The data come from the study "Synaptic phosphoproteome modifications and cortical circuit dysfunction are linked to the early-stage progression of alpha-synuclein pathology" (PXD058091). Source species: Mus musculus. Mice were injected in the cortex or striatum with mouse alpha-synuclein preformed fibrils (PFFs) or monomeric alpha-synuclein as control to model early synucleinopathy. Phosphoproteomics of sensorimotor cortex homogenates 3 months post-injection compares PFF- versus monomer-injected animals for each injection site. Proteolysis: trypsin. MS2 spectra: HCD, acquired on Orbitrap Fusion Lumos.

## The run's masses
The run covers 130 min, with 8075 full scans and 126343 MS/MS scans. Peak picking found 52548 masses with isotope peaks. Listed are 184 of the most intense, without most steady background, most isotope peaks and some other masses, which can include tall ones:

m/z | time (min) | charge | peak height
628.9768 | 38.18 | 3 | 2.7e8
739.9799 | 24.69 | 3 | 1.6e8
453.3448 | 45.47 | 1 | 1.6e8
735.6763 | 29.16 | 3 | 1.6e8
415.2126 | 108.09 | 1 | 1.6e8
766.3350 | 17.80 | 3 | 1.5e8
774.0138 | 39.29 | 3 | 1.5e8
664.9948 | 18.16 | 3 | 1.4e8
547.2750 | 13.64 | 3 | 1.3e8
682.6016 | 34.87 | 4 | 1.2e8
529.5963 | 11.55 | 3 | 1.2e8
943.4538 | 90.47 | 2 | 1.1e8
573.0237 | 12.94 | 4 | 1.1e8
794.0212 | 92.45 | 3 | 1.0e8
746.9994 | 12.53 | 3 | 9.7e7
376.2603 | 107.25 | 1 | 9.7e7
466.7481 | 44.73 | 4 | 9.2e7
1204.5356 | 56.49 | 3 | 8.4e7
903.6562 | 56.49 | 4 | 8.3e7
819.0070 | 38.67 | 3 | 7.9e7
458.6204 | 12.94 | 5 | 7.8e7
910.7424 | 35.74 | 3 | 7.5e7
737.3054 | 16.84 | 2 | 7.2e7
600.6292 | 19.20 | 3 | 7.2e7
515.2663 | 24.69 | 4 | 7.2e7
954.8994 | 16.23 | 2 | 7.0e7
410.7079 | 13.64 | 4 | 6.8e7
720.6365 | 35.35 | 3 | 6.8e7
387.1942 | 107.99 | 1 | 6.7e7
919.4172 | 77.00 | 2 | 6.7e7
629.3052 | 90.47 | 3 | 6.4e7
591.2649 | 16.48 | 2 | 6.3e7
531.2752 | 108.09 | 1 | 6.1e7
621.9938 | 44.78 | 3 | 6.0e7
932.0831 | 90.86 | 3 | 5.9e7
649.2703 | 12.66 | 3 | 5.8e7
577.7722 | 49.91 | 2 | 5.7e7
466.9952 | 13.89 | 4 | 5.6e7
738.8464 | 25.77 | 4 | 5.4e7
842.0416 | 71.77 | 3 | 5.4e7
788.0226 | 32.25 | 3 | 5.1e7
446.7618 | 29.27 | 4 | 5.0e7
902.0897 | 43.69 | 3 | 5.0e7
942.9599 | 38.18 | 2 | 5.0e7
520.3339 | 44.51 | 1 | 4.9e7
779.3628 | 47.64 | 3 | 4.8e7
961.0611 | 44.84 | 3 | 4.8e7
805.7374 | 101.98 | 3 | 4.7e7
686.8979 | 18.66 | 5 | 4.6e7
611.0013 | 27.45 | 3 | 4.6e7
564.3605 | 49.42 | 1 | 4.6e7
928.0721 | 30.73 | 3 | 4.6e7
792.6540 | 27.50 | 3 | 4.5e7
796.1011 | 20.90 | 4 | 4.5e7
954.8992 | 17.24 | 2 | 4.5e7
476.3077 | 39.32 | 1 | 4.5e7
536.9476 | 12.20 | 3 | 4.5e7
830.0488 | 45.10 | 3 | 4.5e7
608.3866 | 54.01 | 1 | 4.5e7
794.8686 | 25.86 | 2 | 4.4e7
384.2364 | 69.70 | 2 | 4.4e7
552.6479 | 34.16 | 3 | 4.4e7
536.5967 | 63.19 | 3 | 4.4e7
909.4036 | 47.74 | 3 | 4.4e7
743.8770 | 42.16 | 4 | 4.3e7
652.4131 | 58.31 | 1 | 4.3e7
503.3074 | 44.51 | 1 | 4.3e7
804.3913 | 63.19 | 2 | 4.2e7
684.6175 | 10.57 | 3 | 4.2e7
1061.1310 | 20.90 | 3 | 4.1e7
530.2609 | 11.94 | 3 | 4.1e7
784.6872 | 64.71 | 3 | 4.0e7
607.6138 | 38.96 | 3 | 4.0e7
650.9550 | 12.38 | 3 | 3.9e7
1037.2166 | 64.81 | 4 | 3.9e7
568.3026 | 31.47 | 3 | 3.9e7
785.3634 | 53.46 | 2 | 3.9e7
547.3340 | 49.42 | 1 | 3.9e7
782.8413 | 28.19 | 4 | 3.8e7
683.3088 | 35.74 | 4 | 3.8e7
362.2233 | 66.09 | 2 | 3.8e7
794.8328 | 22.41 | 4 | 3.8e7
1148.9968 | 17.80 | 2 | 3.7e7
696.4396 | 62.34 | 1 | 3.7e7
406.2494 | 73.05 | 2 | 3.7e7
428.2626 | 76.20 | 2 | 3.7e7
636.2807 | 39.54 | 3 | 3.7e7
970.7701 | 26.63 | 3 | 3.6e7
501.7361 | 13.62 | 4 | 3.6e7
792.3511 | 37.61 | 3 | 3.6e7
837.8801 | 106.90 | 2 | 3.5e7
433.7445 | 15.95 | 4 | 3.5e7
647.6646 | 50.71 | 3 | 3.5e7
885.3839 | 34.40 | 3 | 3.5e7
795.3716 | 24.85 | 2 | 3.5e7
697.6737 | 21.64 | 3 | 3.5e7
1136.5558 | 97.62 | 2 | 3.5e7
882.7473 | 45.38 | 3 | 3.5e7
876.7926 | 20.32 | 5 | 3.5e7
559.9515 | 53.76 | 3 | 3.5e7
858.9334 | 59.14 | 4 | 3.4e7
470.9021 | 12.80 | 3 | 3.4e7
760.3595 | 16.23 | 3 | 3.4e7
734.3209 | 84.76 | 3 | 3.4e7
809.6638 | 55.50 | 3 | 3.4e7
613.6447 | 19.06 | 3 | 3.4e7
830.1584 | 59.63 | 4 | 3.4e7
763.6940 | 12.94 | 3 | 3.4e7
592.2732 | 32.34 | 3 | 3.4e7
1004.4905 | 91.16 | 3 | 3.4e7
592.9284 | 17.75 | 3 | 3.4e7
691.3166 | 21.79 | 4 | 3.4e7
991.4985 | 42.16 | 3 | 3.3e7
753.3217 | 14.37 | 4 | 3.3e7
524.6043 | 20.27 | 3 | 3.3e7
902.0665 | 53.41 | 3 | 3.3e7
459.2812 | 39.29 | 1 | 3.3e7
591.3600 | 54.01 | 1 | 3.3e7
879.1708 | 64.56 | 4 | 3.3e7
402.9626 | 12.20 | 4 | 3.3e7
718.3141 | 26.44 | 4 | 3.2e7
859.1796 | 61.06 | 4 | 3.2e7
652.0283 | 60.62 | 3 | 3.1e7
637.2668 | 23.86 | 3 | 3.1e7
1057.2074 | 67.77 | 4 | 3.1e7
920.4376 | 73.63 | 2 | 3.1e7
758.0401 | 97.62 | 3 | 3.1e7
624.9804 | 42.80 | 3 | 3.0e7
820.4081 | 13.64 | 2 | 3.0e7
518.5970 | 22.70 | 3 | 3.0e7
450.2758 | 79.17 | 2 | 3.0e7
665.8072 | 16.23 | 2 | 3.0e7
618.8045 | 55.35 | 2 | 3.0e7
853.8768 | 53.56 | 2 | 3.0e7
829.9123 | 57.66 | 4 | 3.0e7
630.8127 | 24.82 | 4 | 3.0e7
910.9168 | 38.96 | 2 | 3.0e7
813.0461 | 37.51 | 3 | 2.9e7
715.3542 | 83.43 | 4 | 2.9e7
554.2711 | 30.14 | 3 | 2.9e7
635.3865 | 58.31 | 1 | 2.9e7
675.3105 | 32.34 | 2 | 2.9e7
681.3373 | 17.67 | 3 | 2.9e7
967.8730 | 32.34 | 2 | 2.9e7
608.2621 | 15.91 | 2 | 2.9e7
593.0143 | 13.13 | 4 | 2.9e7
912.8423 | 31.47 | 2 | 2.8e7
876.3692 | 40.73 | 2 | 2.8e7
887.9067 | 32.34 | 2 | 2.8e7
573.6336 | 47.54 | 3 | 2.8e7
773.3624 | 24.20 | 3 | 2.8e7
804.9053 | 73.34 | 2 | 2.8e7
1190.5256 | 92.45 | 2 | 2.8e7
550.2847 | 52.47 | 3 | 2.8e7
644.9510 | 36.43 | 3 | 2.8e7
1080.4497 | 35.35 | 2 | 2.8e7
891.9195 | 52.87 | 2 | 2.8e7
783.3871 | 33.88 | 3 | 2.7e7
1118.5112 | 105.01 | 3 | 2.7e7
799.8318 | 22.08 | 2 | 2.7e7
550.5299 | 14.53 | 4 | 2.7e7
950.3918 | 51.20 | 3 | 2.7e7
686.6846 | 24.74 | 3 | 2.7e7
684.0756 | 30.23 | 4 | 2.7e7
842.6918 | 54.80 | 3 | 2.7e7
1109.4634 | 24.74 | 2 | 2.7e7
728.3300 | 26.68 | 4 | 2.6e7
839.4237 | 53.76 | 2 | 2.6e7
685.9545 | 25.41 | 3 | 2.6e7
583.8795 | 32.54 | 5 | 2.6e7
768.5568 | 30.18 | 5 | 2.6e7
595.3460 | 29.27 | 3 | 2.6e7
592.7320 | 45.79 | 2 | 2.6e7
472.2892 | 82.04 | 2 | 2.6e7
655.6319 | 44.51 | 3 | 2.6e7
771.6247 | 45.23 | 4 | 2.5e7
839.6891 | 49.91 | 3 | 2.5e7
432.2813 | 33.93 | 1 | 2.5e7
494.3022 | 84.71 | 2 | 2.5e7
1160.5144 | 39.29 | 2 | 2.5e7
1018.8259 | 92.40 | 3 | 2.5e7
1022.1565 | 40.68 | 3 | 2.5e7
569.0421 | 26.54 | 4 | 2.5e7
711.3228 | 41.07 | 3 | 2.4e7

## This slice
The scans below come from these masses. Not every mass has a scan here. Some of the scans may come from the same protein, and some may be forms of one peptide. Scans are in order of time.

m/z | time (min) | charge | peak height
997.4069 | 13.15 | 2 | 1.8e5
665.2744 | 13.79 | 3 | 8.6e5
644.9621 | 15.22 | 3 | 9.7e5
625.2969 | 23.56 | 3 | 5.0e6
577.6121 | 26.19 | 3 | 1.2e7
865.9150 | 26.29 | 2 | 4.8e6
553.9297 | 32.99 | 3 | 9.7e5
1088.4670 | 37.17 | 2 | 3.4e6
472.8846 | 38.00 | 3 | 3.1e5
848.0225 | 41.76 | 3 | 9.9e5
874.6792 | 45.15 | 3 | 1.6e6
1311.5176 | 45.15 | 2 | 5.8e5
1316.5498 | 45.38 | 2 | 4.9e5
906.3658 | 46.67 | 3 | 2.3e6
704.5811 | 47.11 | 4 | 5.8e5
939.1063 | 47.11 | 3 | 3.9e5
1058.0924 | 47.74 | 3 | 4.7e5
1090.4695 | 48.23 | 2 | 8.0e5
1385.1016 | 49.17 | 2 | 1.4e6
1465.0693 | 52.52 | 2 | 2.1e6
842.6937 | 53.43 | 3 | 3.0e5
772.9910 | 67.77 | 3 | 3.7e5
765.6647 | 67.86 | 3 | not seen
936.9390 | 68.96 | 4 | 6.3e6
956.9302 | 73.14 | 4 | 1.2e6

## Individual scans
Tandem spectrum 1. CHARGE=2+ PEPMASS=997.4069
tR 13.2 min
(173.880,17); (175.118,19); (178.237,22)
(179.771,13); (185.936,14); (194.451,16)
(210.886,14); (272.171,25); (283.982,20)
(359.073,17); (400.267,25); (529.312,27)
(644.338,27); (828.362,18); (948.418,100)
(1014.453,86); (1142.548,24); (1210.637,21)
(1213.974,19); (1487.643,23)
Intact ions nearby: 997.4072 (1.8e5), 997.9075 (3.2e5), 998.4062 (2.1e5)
First choice: SSSFSEEKGES(+79.97)DDEKPR
ID confidence: highly likely
Also possible: nothing close
Source protein: Apoptotic chromatin condensation inducer in the nucleus (Acin1, Q9JIX8)
Ion assignments: y1 175.118, y2 272.171, y3 400.267, y4 529.312, y5 644.338, p-H3PO4 2+ 948.418, y9-H3PO4 1014.453, y10-H3PO4 1142.548, y13-H3PO4 1487.643

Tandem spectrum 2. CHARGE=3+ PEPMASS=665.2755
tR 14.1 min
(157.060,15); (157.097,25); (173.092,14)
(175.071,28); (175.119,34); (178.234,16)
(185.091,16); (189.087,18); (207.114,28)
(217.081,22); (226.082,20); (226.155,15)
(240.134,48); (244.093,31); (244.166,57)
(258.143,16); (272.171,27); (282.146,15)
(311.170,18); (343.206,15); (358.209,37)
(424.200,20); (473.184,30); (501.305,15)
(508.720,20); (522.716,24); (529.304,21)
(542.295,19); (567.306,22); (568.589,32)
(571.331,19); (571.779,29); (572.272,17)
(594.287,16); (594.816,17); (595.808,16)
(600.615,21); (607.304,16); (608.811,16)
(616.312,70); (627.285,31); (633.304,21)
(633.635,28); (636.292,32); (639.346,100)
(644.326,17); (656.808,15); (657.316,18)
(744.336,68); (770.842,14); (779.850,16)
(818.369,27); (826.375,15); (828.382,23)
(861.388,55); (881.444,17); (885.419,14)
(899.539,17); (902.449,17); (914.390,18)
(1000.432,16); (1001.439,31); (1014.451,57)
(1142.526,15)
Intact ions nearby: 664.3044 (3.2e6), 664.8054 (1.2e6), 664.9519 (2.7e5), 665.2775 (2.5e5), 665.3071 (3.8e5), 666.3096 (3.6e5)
Same neutral mass as scan 1, at another charge. Recurring here: that scan's y1, y2 and y4.
First choice: SSSFSEEKGES(+79.97)DDEKPR
ID confidence: almost certain
Also possible: nothing close
Source protein: Apoptotic chromatin condensation inducer in the nucleus (Acin1, Q9JIX8)
Ion assignments: b2-H2O 157.060, b2 175.071, y1 175.119, b3-H2O 244.093, y2 272.171, y4 529.304, y10-H3PO4 2+ 571.779, y11-H3PO4 2+ 636.292, y13-H3PO4 2+ 744.336, y7-H3PO4 828.382, y15-H3PO4 2+ 861.388, y9-H3PO4 1014.451

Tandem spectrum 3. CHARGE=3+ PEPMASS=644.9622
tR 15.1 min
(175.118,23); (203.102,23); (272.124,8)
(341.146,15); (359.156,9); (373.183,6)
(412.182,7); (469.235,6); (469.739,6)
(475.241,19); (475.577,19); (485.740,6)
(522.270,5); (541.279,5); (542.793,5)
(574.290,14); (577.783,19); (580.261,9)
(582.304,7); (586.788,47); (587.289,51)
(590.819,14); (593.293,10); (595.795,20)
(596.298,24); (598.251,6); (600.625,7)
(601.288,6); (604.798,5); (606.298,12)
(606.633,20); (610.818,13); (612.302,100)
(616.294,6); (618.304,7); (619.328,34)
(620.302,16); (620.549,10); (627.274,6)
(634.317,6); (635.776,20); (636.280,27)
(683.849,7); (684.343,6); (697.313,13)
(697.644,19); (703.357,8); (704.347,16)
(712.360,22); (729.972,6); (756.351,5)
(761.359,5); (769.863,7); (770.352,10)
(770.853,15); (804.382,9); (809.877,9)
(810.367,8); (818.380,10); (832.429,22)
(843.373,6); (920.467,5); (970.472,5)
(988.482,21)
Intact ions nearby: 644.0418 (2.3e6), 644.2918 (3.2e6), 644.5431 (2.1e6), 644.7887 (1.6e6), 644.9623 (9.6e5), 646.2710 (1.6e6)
First choice: GGLS(+79.97)DGEGPPGGRGEAQRR
ID confidence: highly likely
Also possible: nothing close
Source protein: Synaptic vesicle glycoprotein 2A (Sv2a, Q9JIS5)
Ion assignments: y1 175.118, int GEGP 341.146, b5-H3PO4 412.182, y11-NH3 2+ 582.304, y11 2+ 590.819, b7-H3PO4 598.251, y12-NH3 2+ 610.818, p-H3PO4 3+ 612.302, y12 2+ 619.328, y13 2+ 683.849, y14-H2O 2+ 703.357, y14 2+ 712.360, y15-NH3 2+ 761.359, y16-H3PO4 2+ 804.382

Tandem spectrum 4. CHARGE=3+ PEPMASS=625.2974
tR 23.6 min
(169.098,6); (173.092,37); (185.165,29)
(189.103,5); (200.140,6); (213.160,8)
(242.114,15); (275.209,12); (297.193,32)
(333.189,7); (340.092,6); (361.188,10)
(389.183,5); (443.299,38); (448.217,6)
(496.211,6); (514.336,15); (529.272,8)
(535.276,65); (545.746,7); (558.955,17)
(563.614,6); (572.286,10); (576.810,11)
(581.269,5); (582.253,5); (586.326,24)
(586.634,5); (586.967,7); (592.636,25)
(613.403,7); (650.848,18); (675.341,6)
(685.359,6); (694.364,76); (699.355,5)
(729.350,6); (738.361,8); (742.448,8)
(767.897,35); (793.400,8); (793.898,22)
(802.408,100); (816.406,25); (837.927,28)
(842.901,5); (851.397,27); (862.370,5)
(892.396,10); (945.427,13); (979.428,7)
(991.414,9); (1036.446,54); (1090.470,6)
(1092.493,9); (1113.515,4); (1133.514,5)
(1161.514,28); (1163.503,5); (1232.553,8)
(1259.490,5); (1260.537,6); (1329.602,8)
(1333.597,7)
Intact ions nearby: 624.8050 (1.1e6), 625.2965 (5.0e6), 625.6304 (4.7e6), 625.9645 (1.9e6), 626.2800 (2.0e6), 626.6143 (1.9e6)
First choice: TAS(+79.97)FSESRADEVAPAKK
ID confidence: almost certain
Also possible: nothing close
Source protein: ATP-citrate synthase (Acly, Q3V117)
Ion assignments: int AP 169.098, b2 173.092, int AK 200.140, b3-H3PO4 242.114, y2 275.209, int PAK 297.193, b3 340.092, b4-H3PO4 389.183, y4 443.299, y5 514.336, b11-H3PO4 2+ 582.253, y11 2+ 586.326, p-H3PO4 3+ 592.636, y6 613.403, y12 2+ 650.848, y13-H2O 2+ 685.359, y13 2+ 694.364, y7 742.448, y14 2+ 767.897, y15-H3PO4 2+ 802.408, y16-H3PO4 2+ 837.927, y15 2+ 851.397, b11-H3PO4 1163.503, b13-H3PO4 1333.597
Probably mixed in: VIGSGC(+57.02)NLDSAR, charge 2, m/z 624.81; its peaks: b2 213.160, y3 333.189, y4 448.217, y6 675.341, y8 892.396, y9 979.428, y10 1036.446

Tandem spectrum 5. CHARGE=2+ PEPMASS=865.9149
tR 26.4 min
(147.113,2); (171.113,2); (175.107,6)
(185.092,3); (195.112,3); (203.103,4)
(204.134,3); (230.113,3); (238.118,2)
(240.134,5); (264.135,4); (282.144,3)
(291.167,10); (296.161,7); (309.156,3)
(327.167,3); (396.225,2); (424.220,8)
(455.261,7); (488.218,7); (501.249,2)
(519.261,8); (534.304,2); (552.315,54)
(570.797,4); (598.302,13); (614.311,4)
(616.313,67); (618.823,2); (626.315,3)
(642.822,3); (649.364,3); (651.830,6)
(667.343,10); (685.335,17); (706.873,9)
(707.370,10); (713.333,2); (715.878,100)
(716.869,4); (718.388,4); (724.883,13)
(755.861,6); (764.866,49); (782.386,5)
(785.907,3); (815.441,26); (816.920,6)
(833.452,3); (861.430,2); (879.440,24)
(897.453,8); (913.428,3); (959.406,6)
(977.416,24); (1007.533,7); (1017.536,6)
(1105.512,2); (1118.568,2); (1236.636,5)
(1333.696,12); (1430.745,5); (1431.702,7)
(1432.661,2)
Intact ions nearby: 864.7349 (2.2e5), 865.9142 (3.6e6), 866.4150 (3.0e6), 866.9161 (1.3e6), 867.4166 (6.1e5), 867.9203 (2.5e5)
First choice: TTPPTQKPPS(+79.97)PPMSGK
ID confidence: almost certain
Also possible: nothing close
Source protein: Abl interactor 2 (Abi2, P62484)
Ion assignments: y1 147.113, a2 175.107, b2-H2O 185.092, int PP 195.112, b2 203.103, y2 204.134, int TQ 230.113, b3-H2O 282.144, y3 291.167, int TPP 296.161, int PTQ-H2O 309.156, int PTQ 327.167, int PPTQ 424.220, int PTQK 455.261, y5-H2O 501.249, y5 519.261, int PPTQK 552.315, y6-H2O 598.302, y6 616.313, y12-H3PO4 2+ 618.823, b6 626.315, int PPTQKP 649.364, y7-H3PO4 685.335, y14-H3PO4 2+ 715.878, y14-H2O 2+ 755.861, y14 2+ 764.866, y8-H3PO4 782.386, p-H3PO4 2+ 816.920, b8-H2O 833.452, y9-H3PO4 879.440, y9-H2O 959.406, y9 977.416, y10-H3PO4 1007.533, b10-H3PO4 1017.536, y10 1105.512, y12-H3PO4 1236.636, y13-H3PO4 1333.696, y14-H3PO4 1430.745

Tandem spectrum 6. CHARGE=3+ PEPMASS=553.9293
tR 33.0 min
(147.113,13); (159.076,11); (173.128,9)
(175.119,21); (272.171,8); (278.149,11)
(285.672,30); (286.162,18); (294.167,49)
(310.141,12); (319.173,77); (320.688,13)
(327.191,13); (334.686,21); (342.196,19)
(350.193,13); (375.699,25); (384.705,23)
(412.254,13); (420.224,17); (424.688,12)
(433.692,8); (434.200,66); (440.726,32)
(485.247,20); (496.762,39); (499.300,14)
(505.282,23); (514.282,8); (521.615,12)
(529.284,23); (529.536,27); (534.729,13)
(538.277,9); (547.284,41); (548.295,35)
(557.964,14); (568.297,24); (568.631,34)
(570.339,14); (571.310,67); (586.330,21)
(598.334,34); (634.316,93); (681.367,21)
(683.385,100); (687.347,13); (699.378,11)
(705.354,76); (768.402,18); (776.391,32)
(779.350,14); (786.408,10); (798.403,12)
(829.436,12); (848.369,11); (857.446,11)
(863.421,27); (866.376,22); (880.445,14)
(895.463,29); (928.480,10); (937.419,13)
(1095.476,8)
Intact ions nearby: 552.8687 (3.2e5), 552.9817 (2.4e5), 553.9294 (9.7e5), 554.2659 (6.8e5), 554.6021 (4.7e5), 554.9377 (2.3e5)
First choice: SRTAS(+79.97)LTSAASIDGSR
ID confidence: about even
Also possible: S(+79.97)RTASLTSAASIDGSR (less likely); SRT(+79.97)ASLTSAASIDGSR (less likely)
Source protein: Protein NDRG2 (Ndrg2, Q9QYG0)
Ion assignments under the best match: y1 175.119, y3 319.173, b7-H3PO4 2+ 350.193, b8-H2O 2+ 433.692, y4 434.200, b5-H3PO4 485.247, y5 547.284, b6-H3PO4 598.334, y6 634.316, y7-H2O 687.347, b7-H3PO4 699.378, y7 705.354, y8 776.391, b7-H2O 779.350, b8-H3PO4 786.408, b9-H3PO4 857.446, y9 863.421, b8-H2O 866.376, b10-H3PO4 928.480, b9-H2O 937.419, b11-H2O 1095.476

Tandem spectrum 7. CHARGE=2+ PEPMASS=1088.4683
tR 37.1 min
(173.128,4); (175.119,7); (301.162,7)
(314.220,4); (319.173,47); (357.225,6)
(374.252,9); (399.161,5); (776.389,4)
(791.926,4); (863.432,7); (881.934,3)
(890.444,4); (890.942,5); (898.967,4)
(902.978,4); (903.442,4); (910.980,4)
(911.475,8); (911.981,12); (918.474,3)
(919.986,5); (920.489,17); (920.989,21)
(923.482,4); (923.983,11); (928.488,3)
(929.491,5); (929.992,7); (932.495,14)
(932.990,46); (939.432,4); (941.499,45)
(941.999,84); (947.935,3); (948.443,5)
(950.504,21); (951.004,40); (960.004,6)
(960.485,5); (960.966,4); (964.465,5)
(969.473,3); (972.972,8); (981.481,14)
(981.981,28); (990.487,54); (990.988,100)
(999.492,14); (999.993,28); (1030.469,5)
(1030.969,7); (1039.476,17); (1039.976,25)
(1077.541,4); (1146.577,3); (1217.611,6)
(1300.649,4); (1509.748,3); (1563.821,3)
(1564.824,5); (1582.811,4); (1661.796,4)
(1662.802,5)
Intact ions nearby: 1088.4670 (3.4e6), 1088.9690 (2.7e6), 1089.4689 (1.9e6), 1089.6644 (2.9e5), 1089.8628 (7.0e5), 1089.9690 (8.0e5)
First choice: LSRS(+79.97)RT(+79.97)AS(+79.97)LTSAASIDGSR
ID confidence: about even
Also possible: LS(+79.97)RS(+79.97)RTAS(+79.97)LTSAASIDGSR (less likely); LS(+79.97)RSRT(+79.97)AS(+79.97)LTSAASIDGSR (less likely)
Source protein: Protein NDRG2 (Ndrg2, Q9QYG0)
Ion assignments under the best match: a2 173.128, y1 175.119, y3-H2O 301.162, y3 319.173, b3 357.225, y8 776.389, y9 863.432, y10 964.465, p-H3PO4 2+ 1039.476, p-H3PO4 2+ 13C 1039.976, y11 1077.541, y12-H3PO4 1146.577, y13-H3PO4 1217.611

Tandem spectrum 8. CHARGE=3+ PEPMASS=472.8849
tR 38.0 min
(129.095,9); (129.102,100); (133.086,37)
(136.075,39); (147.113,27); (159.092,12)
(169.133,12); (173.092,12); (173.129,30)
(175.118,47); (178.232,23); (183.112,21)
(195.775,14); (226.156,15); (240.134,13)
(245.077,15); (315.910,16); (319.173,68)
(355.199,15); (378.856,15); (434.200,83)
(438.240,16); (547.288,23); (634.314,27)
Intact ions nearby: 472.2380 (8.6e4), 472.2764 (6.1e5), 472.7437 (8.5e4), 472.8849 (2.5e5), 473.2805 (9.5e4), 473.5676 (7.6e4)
First choice: TASLTS(+79.97)AASIDGSR
ID confidence: about even
Also possible: TAS(+79.97)LTSAASIDGSR (less likely); TASLT(+79.97)SAASIDGSR (less likely)
Source protein: Protein NDRG2 (Ndrg2, Q9QYG0)
Ion assignments under the best match: b2 173.092, y1 175.118, y3 319.173, b4-H2O 355.199, y4 434.200, y5 547.288, y6 634.314

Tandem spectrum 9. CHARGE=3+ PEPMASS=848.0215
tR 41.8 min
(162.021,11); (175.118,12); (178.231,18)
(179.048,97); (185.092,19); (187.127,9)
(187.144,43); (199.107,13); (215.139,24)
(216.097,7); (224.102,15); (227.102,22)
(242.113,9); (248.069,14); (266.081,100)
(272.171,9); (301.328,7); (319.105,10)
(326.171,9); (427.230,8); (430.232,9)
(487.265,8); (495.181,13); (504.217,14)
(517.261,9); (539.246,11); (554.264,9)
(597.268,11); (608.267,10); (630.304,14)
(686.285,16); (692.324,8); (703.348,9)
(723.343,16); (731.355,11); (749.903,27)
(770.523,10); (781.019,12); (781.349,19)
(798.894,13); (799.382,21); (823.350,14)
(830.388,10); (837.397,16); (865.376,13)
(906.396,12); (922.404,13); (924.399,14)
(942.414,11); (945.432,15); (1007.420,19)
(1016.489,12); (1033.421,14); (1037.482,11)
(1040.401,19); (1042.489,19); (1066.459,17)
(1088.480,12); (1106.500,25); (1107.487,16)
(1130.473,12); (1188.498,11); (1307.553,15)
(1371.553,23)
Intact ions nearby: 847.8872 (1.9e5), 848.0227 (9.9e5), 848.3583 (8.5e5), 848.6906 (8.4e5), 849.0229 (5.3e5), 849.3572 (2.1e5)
First choice: TLSQSS(+79.97)ESGTLPSGPPGHTM(+15.99)EVSC(+57.02)
ID confidence: about even
Also possible: TLSQSSES(+79.97)GTLPSGPPGHTM(+15.99)EVSC(+57.02) (less likely); TLSQSSESGT(+79.97)LPSGPPGHTM(+15.99)EVSC(+57.02) (less likely)
Source protein: Protein NDRG2 (Ndrg2, Q9QYG0)
Ion assignments under the best match: y1 179.048, a2 187.144, b2 215.139, int PSG-H2O 224.102, int PSG 242.113, y2-H2O 248.069, y2 266.081, b4 430.232, b5 517.261, y13 2+ 686.285, y17 2+ 865.376, b19-H2O 2+ 942.414, y9 1033.421, b10-H2O 1040.401, y10-CH4SO 1066.459, y10 1130.473, y13 1371.553

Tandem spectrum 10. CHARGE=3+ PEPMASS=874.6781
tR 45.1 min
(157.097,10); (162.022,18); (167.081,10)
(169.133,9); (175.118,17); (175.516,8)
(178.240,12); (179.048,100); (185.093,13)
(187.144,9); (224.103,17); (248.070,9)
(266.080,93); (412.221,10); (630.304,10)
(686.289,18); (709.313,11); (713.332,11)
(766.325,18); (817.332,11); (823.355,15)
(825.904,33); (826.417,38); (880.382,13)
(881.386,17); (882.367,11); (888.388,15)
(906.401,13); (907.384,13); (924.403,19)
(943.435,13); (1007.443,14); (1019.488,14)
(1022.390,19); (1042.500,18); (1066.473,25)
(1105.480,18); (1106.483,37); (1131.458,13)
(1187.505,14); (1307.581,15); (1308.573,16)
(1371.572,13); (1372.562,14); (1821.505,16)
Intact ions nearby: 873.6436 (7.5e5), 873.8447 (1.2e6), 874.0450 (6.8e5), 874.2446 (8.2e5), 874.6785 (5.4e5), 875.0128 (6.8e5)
First choice: unidentified

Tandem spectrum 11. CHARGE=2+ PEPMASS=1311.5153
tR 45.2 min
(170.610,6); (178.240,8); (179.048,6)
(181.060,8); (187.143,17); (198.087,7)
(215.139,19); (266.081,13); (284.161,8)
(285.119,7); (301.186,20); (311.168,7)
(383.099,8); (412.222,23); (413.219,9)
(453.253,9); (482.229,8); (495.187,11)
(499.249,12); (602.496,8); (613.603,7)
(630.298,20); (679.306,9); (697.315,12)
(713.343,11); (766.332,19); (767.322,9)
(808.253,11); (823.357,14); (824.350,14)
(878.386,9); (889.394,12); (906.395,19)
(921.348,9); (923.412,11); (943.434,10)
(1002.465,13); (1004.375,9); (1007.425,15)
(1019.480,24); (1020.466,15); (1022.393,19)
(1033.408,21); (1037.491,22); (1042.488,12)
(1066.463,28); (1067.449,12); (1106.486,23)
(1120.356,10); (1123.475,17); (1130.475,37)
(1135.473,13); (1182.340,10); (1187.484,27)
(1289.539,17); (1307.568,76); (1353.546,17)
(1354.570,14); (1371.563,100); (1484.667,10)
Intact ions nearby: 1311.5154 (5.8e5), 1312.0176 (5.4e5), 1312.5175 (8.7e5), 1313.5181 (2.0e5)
First choice: TLS(+79.97)QSSES(+79.97)GTLPSGPPGHTM(+15.99)EVSC(+57.02)
ID confidence: less likely
Also possible: TLS(+79.97)QSS(+79.97)ESGTLPSGPPGHTM(+15.99)EVSC(+57.02) (less likely); TLS(+79.97)QSSESGT(+79.97)LPSGPPGHTM(+15.99)EVSC(+57.02) (less likely); TLSQS(+79.97)SES(+79.97)GTLPSGPPGHTM(+15.99)EVSC(+57.02) (less likely)
Source protein: Protein NDRG2 (Ndrg2, Q9QYG0), if the peptide is right
Ion assignments under the best match: y1 179.048, a2 187.143, b2 215.139, y2 266.081, b3-H3PO4 284.161, int S(+79.97)QS 383.099, b4-H3PO4 412.222, b5-H3PO4 499.249, y9 1033.408, y10-CH4SO 1066.463, b10-H2O 1120.356, y11 1187.484, y13-CH4SO 1307.568, y13-H2O 1353.546, y13 1371.563, y14 1484.667

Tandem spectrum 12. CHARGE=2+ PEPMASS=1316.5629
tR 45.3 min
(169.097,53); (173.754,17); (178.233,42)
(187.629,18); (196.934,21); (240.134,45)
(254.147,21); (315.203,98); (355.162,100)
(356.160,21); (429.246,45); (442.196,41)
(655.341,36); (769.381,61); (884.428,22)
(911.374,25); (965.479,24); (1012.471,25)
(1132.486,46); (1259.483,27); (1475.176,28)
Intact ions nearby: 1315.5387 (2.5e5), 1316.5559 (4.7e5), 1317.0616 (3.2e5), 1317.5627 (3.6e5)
First choice: S(+79.97)ALPAADSPGNLEDSDQDGGPENPAK
ID confidence: about even
Also possible: SALPAADS(+79.97)PGNLEDSDQDGGPENPAK (less likely); SALPAADSPGNLEDS(+79.97)DQDGGPENPAK (less likely)
Source protein: Paraneoplastic antigen-like protein 8A (Pnma8a, Q80VM8)
Ion assignments under the best match: int PA 169.097, int PAA 240.134, b3-H3PO4 254.147, y3 315.203, int PAAD 355.162, y4 429.246, int PAADS 442.196, y6 655.341, y8 769.381, y10 1012.471, y23-NH3 2+ 1132.486

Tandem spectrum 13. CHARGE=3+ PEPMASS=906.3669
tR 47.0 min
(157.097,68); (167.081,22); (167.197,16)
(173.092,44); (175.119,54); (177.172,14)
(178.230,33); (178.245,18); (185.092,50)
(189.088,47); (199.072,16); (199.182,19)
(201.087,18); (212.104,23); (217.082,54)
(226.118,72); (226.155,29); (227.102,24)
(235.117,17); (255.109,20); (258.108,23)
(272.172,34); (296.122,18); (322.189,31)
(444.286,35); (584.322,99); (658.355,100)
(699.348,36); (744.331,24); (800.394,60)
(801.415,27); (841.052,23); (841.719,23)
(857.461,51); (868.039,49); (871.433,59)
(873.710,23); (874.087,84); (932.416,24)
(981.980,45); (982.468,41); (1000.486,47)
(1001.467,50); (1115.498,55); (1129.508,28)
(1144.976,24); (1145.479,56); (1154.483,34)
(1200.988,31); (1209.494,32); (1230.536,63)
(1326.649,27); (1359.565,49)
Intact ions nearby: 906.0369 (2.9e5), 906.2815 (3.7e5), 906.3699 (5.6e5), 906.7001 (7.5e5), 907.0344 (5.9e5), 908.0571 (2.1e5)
First choice: SPQGSSES(+79.97)TSSDKEDDEATDYVFR
ID confidence: less likely
Also possible: SPQGSS(+79.97)ESTSSDKEDDEATDYVFR (less likely); SPQGS(+79.97)SESTSSDKEDDEATDYVFR (less likely); SPQGSSESTS(+79.97)SDKEDDEATDYVFR (less likely)
Source protein: Small G protein signaling modulator 1 (Sgsm1, Q8BPQ7), if the peptide is right
Ion assignments under the best match: a2 157.097, b2-H2O 167.081, y1 175.119, b2 185.092, b3-NH3 296.122, y2 322.189, y4 584.322, y5 699.348, y12 2+ 744.331, y6 800.394, y7 871.433, p-H3PO4 3+ 873.710, y8-H2O 982.468, y8 1000.486, y9 1115.498, y10 1230.536, y11 1359.565

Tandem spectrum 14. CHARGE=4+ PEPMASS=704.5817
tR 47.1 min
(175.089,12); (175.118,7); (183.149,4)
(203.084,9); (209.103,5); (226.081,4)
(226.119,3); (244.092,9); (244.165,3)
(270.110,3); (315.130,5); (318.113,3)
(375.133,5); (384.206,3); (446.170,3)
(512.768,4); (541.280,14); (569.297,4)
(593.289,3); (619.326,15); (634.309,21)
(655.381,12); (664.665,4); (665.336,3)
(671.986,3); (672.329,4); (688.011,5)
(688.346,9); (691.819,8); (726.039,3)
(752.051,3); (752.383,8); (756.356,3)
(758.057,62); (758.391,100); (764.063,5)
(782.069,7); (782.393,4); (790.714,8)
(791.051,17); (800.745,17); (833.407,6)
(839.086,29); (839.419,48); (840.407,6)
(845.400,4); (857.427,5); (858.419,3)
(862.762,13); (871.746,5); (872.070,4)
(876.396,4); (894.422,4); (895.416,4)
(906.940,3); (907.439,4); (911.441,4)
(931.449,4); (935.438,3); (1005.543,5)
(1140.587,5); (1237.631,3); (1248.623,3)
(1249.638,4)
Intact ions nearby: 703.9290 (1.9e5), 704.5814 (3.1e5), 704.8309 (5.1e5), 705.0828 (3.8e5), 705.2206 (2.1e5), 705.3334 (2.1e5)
First choice: MADGAPLAGVRGGLS(+79.97)DGEGPPGGRGEAQR
ID confidence: highly likely
Also possible: nothing close
Source protein: Synaptic vesicle glycoprotein 2A (Sv2a, Q9JIS5)
Ion assignments: a2 175.089, y1 175.118, b2 203.084, b3 318.113, b4 375.133, b5 446.170, y10 2+ 512.768, y11 2+ 541.280, y13 2+ 634.309, y14 2+ 691.819, y24 3+ 790.714, y24 3+ 13C 791.051, y26 3+ 833.407, y27 3+ 871.746, y28 3+ 895.416, b14-NH3 1249.638

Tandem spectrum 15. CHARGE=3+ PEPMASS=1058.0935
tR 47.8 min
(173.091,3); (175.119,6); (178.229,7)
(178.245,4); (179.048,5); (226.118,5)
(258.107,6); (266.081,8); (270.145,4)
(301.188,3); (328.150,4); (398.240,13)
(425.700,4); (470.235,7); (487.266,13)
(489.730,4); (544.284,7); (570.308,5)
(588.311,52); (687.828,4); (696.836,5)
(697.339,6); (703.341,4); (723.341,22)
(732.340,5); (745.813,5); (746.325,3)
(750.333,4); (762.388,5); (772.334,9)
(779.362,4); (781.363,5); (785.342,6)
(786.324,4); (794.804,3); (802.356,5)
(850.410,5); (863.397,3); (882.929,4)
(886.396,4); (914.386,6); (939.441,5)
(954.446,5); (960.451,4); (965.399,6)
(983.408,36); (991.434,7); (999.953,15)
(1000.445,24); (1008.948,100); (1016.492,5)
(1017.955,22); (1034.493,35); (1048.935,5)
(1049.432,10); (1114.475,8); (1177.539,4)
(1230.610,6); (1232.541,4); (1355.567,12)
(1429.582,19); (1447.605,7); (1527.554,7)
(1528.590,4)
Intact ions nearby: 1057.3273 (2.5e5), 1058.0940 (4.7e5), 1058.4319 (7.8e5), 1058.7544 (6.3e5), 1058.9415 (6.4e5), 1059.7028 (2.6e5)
First choice: S(+79.97)RSRTLS(+79.97)QS(+79.97)SESGTLPSGPPGHTMEVSC(+57.02)
ID confidence: about even
Also possible: SRSRT(+79.97)LS(+79.97)QSSESGT(+79.97)LPSGPPGHTMEVSC(+57.02) (less likely); SRSRT(+79.97)LS(+79.97)QSSES(+79.97)GTLPSGPPGHTMEVSC(+57.02) (less likely)
Source protein: Protein NDRG2 (Ndrg2, Q9QYG0), if the peptide is right
Ion assignments under the best match: y1 179.048, y2 266.081, b7-H3PO4 2+ 425.700, b8-H3PO4 2+ 489.730, b5-H3PO4 570.308, b6 781.363, y15 2+ 785.342, y20 2+ 1048.935, y20 2+ 13C 1049.432, y10 1114.475, y13 1355.567

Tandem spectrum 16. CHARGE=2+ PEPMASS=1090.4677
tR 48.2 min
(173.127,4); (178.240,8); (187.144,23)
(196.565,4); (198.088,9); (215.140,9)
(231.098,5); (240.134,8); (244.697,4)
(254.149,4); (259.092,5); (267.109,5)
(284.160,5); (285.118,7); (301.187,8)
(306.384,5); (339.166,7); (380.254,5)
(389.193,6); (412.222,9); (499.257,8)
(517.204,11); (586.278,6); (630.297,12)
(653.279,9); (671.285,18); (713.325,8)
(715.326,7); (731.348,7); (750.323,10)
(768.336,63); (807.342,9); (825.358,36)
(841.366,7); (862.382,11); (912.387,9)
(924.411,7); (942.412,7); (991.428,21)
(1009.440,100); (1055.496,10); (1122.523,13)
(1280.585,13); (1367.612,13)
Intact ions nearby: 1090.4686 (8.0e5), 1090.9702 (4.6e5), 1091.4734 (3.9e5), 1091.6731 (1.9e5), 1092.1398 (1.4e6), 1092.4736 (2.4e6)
First choice: TLS(+79.97)QSSESGTLPSGPPGHTME
ID confidence: about even
Also possible: TLSQS(+79.97)SESGTLPSGPPGHTME (less likely); TLSQSS(+79.97)ESGTLPSGPPGHTME (less likely)
Source protein: Protein NDRG2 (Ndrg2, Q9QYG0)
Ion assignments under the best match: a2 187.144, b2 215.140, b3-H3PO4 284.160, int PSGP 339.166, int PPGH 389.193, b4-H3PO4 412.222, b5-H3PO4 499.257, y4 517.204, b6-H3PO4 586.278, y6-H2O 653.279, y6 671.285, b7-H3PO4 715.326, y7-H2O 750.323, y7 768.336, y8-H2O 807.342, y8 825.358, y9 912.387, b19-H2O 2+ 942.412, y10-H2O 991.428, y10 1009.440, y11 1122.523, y13 1280.585, y14 1367.612

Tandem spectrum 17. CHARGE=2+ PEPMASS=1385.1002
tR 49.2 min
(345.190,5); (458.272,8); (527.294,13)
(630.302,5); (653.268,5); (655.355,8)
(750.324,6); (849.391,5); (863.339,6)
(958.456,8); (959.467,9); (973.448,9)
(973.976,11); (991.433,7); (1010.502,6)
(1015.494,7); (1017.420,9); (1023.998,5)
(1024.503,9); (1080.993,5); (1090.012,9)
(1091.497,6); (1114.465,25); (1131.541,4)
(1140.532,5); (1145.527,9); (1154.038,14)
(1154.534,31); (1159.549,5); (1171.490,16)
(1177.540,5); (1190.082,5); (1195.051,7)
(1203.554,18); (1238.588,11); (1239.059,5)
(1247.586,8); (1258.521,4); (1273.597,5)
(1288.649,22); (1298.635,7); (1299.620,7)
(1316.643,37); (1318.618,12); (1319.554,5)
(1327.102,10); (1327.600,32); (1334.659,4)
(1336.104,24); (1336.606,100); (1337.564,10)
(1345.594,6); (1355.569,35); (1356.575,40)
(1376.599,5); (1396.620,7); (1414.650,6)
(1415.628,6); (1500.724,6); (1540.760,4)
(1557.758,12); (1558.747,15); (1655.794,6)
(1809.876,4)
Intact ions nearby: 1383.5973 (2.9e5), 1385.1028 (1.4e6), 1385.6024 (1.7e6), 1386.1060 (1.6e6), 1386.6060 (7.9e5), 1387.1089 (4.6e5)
First choice: SRTLS(+79.97)QSSESGTLPSGPPGHTMEVSC(+57.02)
ID confidence: about even
Also possible: SRTLSQSS(+79.97)ESGTLPSGPPGHTMEVSC(+57.02) (less likely); S(+79.97)RTLSQSSESGTLPSGPPGHTMEVSC(+57.02) (less likely); SRTLSQSSESGT(+79.97)LPSGPPGHTMEVSC(+57.02) (less likely)
Source protein: Protein NDRG2 (Ndrg2, Q9QYG0)
Ion assignments under the best match: b3 345.190, b4 458.272, b5-H3PO4 527.294, int PGHTME 653.268, b6-H3PO4 655.355, y7 863.339, b9-H3PO4 958.456, b9-H3PO4 13C 959.467, y9 1017.420, b21-H3PO4 2+ 1023.998, b21-H3PO4 2+ 13C 1024.503, y10 1114.465, b23-H3PO4 2+ 1154.038, b23-H3PO4 2+ 13C 1154.534, y11 1171.490, b12-H3PO4 1203.554, y12 1258.521, b13-H3PO4 1316.643, p-H3PO4 2+ 1336.104, y13-H2O 1337.564, y13 1355.569, y13 13C 1356.575, p-NH3 2+ 1376.599, b13-H2O 1396.620, b15-H3PO4 1500.724, b16-H3PO4 1557.758

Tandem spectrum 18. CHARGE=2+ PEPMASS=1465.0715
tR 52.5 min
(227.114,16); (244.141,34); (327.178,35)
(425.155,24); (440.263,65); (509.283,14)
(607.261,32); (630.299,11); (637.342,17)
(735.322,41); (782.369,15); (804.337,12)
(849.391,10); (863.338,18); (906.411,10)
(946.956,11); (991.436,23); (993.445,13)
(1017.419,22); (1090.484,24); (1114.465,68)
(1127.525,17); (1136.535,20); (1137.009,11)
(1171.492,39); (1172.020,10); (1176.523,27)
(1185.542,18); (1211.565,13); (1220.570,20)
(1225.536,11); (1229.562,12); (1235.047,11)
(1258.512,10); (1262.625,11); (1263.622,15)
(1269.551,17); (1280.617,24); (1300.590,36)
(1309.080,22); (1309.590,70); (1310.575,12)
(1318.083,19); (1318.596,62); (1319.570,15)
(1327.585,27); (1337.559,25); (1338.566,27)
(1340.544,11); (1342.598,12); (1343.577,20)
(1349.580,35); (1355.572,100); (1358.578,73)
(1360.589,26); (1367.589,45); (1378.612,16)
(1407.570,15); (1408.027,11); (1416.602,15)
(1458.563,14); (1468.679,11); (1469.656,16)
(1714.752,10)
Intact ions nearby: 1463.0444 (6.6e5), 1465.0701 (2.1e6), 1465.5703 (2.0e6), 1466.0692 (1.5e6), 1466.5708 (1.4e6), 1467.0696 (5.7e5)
First choice: not identified

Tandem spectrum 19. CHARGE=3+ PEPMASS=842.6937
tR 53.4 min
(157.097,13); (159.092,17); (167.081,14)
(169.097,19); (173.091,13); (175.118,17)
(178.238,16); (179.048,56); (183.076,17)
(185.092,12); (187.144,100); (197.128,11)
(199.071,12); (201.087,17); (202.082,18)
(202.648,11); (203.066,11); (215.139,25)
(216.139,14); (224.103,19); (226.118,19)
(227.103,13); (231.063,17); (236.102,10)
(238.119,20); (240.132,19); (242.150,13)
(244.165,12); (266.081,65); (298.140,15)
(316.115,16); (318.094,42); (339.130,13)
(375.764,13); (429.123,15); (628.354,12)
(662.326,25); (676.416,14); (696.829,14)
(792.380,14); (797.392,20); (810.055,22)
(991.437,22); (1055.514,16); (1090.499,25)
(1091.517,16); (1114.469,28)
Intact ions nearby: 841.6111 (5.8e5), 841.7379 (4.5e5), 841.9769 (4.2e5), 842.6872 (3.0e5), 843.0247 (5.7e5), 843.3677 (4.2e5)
First choice: TLSQSSESGTLPS(+79.97)GPPGHTMEVSC(+57.02)
ID confidence: less likely
Also possible: TLSQSSESGT(+79.97)LPSGPPGHTMEVSC(+57.02) (less likely)
Source protein: Protein NDRG2 (Ndrg2, Q9QYG0), if the peptide is right
Ion assignments under the best match: y1 179.048, a2 187.144, b2-H2O 197.128, b2 215.139, y2 266.081, b11 1091.517, y10 1114.469

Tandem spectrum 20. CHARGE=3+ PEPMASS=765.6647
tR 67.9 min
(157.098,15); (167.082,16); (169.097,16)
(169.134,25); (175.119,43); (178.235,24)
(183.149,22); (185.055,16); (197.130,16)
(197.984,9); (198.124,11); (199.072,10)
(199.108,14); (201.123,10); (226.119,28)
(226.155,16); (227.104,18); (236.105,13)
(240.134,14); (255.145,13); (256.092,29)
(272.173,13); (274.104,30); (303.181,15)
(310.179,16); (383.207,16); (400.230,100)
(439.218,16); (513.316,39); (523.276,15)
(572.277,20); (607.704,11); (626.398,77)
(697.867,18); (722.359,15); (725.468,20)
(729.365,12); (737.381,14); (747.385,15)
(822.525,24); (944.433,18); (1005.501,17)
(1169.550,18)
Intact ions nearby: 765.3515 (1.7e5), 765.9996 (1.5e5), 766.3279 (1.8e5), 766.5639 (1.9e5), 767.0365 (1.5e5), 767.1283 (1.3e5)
First choice: DSALQDTDDS(+79.97)DDDPVLIPGAR
ID confidence: about even
Also possible: DSALQDT(+79.97)DDSDDDPVLIPGAR (less likely); DS(+79.97)ALQDTDDSDDDPVLIPGAR (less likely)
Source protein: DDB1- and CUL4-associated factor 6 (Dcaf6, Q9DC22)
Ion assignments under the best match: int PV-CO 169.134, y1 175.119, b2-H2O 185.055, int PV 197.130, int PGA 226.119, b3-H2O 256.092, b3 274.104, y3 303.181, y4-NH3 383.207, y4 400.230, y5 513.316, y6 626.398, y7 725.468, y8 822.525

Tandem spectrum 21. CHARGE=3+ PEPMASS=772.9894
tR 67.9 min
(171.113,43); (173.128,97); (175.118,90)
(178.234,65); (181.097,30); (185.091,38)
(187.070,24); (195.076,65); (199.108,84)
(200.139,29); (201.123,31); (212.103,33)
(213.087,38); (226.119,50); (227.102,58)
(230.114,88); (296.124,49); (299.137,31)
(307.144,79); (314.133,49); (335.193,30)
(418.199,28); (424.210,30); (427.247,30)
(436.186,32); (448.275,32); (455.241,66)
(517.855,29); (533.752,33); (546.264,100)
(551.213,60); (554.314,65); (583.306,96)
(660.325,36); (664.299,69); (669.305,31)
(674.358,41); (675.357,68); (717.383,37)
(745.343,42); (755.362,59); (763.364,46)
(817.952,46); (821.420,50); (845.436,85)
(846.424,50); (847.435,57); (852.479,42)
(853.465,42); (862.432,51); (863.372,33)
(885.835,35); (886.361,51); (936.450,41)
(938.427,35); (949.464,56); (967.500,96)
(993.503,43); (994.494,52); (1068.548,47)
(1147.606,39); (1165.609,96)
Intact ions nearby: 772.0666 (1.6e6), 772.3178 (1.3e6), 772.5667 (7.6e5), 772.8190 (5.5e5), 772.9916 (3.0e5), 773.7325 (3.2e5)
First choice: AASADS(+79.97)TTEGT(+79.97)PTDGFTVLSTK
ID confidence: less likely
Also possible: AASADS(+79.97)TT(+79.97)EGTPTDGFTVLSTK (less likely); AASADS(+79.97)T(+79.97)TEGTPTDGFTVLSTK (less likely); AASADSTT(+79.97)EGT(+79.97)PTDGFTVLSTK (less likely)
Source protein: Core histone macro-H2A.1 (Macroh2a1, Q9QZQ8), if the peptide is right
Ion assignments under the best match: b3-H2O 212.103, b3 230.114, y3 335.193, y4 448.275, y11 2+ 583.306, y8 852.479, y9 967.500, y10 1068.548, y11-H2O 1147.606, y11 1165.609

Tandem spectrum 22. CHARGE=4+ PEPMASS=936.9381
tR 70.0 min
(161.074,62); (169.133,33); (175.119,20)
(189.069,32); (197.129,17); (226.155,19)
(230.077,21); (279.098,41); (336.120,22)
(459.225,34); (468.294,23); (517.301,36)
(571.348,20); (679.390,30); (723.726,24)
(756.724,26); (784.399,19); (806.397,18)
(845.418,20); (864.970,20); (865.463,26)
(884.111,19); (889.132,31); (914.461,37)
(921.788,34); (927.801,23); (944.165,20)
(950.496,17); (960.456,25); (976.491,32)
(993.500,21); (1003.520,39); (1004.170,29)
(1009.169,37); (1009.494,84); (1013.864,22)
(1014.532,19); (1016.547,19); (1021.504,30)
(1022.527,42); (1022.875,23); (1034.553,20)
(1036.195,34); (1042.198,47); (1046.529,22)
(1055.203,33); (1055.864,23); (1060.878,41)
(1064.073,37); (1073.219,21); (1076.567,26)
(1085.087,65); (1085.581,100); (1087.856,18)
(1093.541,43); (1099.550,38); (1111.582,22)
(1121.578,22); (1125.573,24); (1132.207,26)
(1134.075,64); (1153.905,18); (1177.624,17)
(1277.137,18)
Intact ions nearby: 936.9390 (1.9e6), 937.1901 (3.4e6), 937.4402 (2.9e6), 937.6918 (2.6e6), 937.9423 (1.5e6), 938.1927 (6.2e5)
First choice: GMYDGPVFDLTTT(+79.97)PKGGTPAGSTRGS(+79.97)PTRPNPPVR
ID confidence: less likely
Also possible: GMYDGPVFDLT(+79.97)TTPKGGTPAGSTRGS(+79.97)PTRPNPPVR (less likely); GMYDGPVFDLTT(+79.97)TPKGGTPAGSTRGS(+79.97)PTRPNPPVR (less likely); GMYDGPVFDLTTT(+79.97)PKGGTPAGS(+79.97)TRGSPTRPNPPVR (less likely)
Source protein: Dihydropyrimidinase-related protein 3 (Dpysl3, Q62188), if the peptide is right
Ion assignments under the best match: a2 161.074, y1 175.119, b2 189.069, int YDG 336.120, int PVFD 459.225, y4 468.294, y9 2+ 517.301, y6 679.390, y17-H3PO4 2+ 864.970, y26 3+ 921.788, y20 2+ 1021.504, y22-H3PO4 2+ 1085.087, y22-H3PO4 2+ 13C 1085.581, y31 3+ 1093.541, y22-NH3 2+ 1125.573, y22 2+ 1134.075

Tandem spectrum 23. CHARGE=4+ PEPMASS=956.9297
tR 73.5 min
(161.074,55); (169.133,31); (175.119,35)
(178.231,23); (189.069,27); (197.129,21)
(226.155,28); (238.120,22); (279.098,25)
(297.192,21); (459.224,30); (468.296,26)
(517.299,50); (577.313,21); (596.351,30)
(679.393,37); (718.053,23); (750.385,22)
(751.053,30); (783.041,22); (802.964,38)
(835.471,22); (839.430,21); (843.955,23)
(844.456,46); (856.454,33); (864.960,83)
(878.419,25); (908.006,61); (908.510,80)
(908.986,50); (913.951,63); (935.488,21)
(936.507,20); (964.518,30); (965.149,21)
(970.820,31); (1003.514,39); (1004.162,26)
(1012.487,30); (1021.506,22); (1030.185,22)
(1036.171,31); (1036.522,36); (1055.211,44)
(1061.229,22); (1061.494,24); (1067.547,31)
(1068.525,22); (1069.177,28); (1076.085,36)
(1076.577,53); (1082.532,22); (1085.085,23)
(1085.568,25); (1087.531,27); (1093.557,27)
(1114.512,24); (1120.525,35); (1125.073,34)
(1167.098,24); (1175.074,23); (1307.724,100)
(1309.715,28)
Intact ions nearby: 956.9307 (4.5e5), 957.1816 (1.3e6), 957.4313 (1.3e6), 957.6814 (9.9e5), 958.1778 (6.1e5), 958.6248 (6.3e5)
First choice: GMYDGPVFDLTTT(+79.97)PKGGT(+79.97)PAGSTRGS(+79.97)PTRPNPPVR
ID confidence: less likely
Also possible: GMYDGPVFDLT(+79.97)TTPKGGT(+79.97)PAGSTRGS(+79.97)PTRPNPPVR (less likely); GMYDGPVFDLTTT(+79.97)PKGGT(+79.97)PAGS(+79.97)TRGSPTRPNPPVR (less likely); GMYDGPVFDLTT(+79.97)TPKGGT(+79.97)PAGSTRGS(+79.97)PTRPNPPVR (less likely)
Source protein: Dihydropyrimidinase-related protein 3 (Dpysl3, Q62188), if the peptide is right
Ion assignments under the best match: a2 161.074, y1 175.119, b2 189.069, int PVFD 459.224, y4 468.296, y9 2+ 517.299, y6 679.393, y22 3+ 783.041, y17-H3PO4 2+ 864.960, y17 2+ 913.951, y20-H3PO4 2+ 1012.487, y20 2+ 1061.494, y22-H3PO4 2+ 1125.073

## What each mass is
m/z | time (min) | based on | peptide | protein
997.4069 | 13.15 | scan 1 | SSSFSEEKGES(+79.97)DDEKPR | Acin1
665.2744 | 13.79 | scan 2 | SSSFSEEKGES(+79.97)DDEKPR | Acin1
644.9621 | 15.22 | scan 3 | GGLS(+79.97)DGEGPPGGRGEAQRR | Sv2a
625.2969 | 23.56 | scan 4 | TAS(+79.97)FSESRADEVAPAKK | Acly
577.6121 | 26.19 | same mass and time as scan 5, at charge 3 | TTPPTQKPPS(+79.97)PPMSGK | Abi2
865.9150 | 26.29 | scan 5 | TTPPTQKPPS(+79.97)PPMSGK | Abi2
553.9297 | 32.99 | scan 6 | SRTAS(+79.97)LTSAASIDGSR (site uncertain) | Ndrg2
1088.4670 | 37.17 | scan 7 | LSRS(+79.97)RT(+79.97)AS(+79.97)LTSAASIDGSR (site uncertain) | Ndrg2
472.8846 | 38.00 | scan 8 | TASLTS(+79.97)AASIDGSR (site uncertain) | Ndrg2
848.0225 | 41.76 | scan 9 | TLSQSS(+79.97)ESGTLPSGPPGHTM(+15.99)EVSC(+57.02) (site uncertain) | Ndrg2
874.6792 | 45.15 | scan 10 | unlabelled | -
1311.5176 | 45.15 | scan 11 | TLS(+79.97)QSSES(+79.97)GTLPSGPPGHTM(+15.99)EVSC(+57.02) (only a guess) | Ndrg2, if the peptide is right
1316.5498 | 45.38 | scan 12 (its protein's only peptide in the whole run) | S(+79.97)ALPAADSPGNLEDSDQDGGPENPAK (site uncertain) | Pnma8a (rests on one peptide)
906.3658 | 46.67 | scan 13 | SPQGSSES(+79.97)TSSDKEDDEATDYVFR (only a guess) | Sgsm1, if the peptide is right
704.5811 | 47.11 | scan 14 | MADGAPLAGVRGGLS(+79.97)DGEGPPGGRGEAQR | Sv2a
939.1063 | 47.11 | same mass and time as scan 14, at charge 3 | MADGAPLAGVRGGLS(+79.97)DGEGPPGGRGEAQR | Sv2a
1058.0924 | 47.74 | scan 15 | S(+79.97)RSRTLS(+79.97)QS(+79.97)SESGTLPSGPPGHTMEVSC(+57.02) (only a guess) | Ndrg2, if the peptide is right
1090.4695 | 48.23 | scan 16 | TLS(+79.97)QSSESGTLPSGPPGHTME (site uncertain) | Ndrg2
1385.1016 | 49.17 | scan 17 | SRTLS(+79.97)QSSESGTLPSGPPGHTMEVSC(+57.02) (site uncertain) | Ndrg2
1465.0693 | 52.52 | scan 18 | unlabelled | -
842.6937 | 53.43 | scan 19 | TLSQSSESGTLPS(+79.97)GPPGHTMEVSC(+57.02) (only a guess) | Ndrg2, if the peptide is right
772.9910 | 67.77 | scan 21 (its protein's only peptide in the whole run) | AASADS(+79.97)TTEGT(+79.97)PTDGFTVLSTK (only a guess) | Macroh2a1, if the peptide is right (rests on one peptide)
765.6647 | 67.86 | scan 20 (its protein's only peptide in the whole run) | DSALQDTDDS(+79.97)DDDPVLIPGAR (site uncertain) | Dcaf6 (rests on one peptide)
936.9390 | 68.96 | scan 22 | GMYDGPVFDLTTT(+79.97)PKGGTPAGSTRGS(+79.97)PTRPNPPVR (only a guess) | Dpysl3, if the peptide is right
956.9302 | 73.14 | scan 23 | GMYDGPVFDLTTT(+79.97)PKGGT(+79.97)PAGSTRGS(+79.97)PTRPNPPVR (only a guess) | Dpysl3, if the peptide is right

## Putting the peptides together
- Scans 3 and 14: 2 peptides of Synaptic vesicle glycoprotein 2A (Sv2a, Q9JIS5). These scans cover residues 113-142 of its 742 residues.
- Scans 6, 7, 8, 9, 16 and 17: 6 peptides of Protein NDRG2 (Ndrg2, Q9QYG0). These scans cover residues 325-343 and 346-371 of its 371 residues. Scans 11, 15 and 19 may belong here too.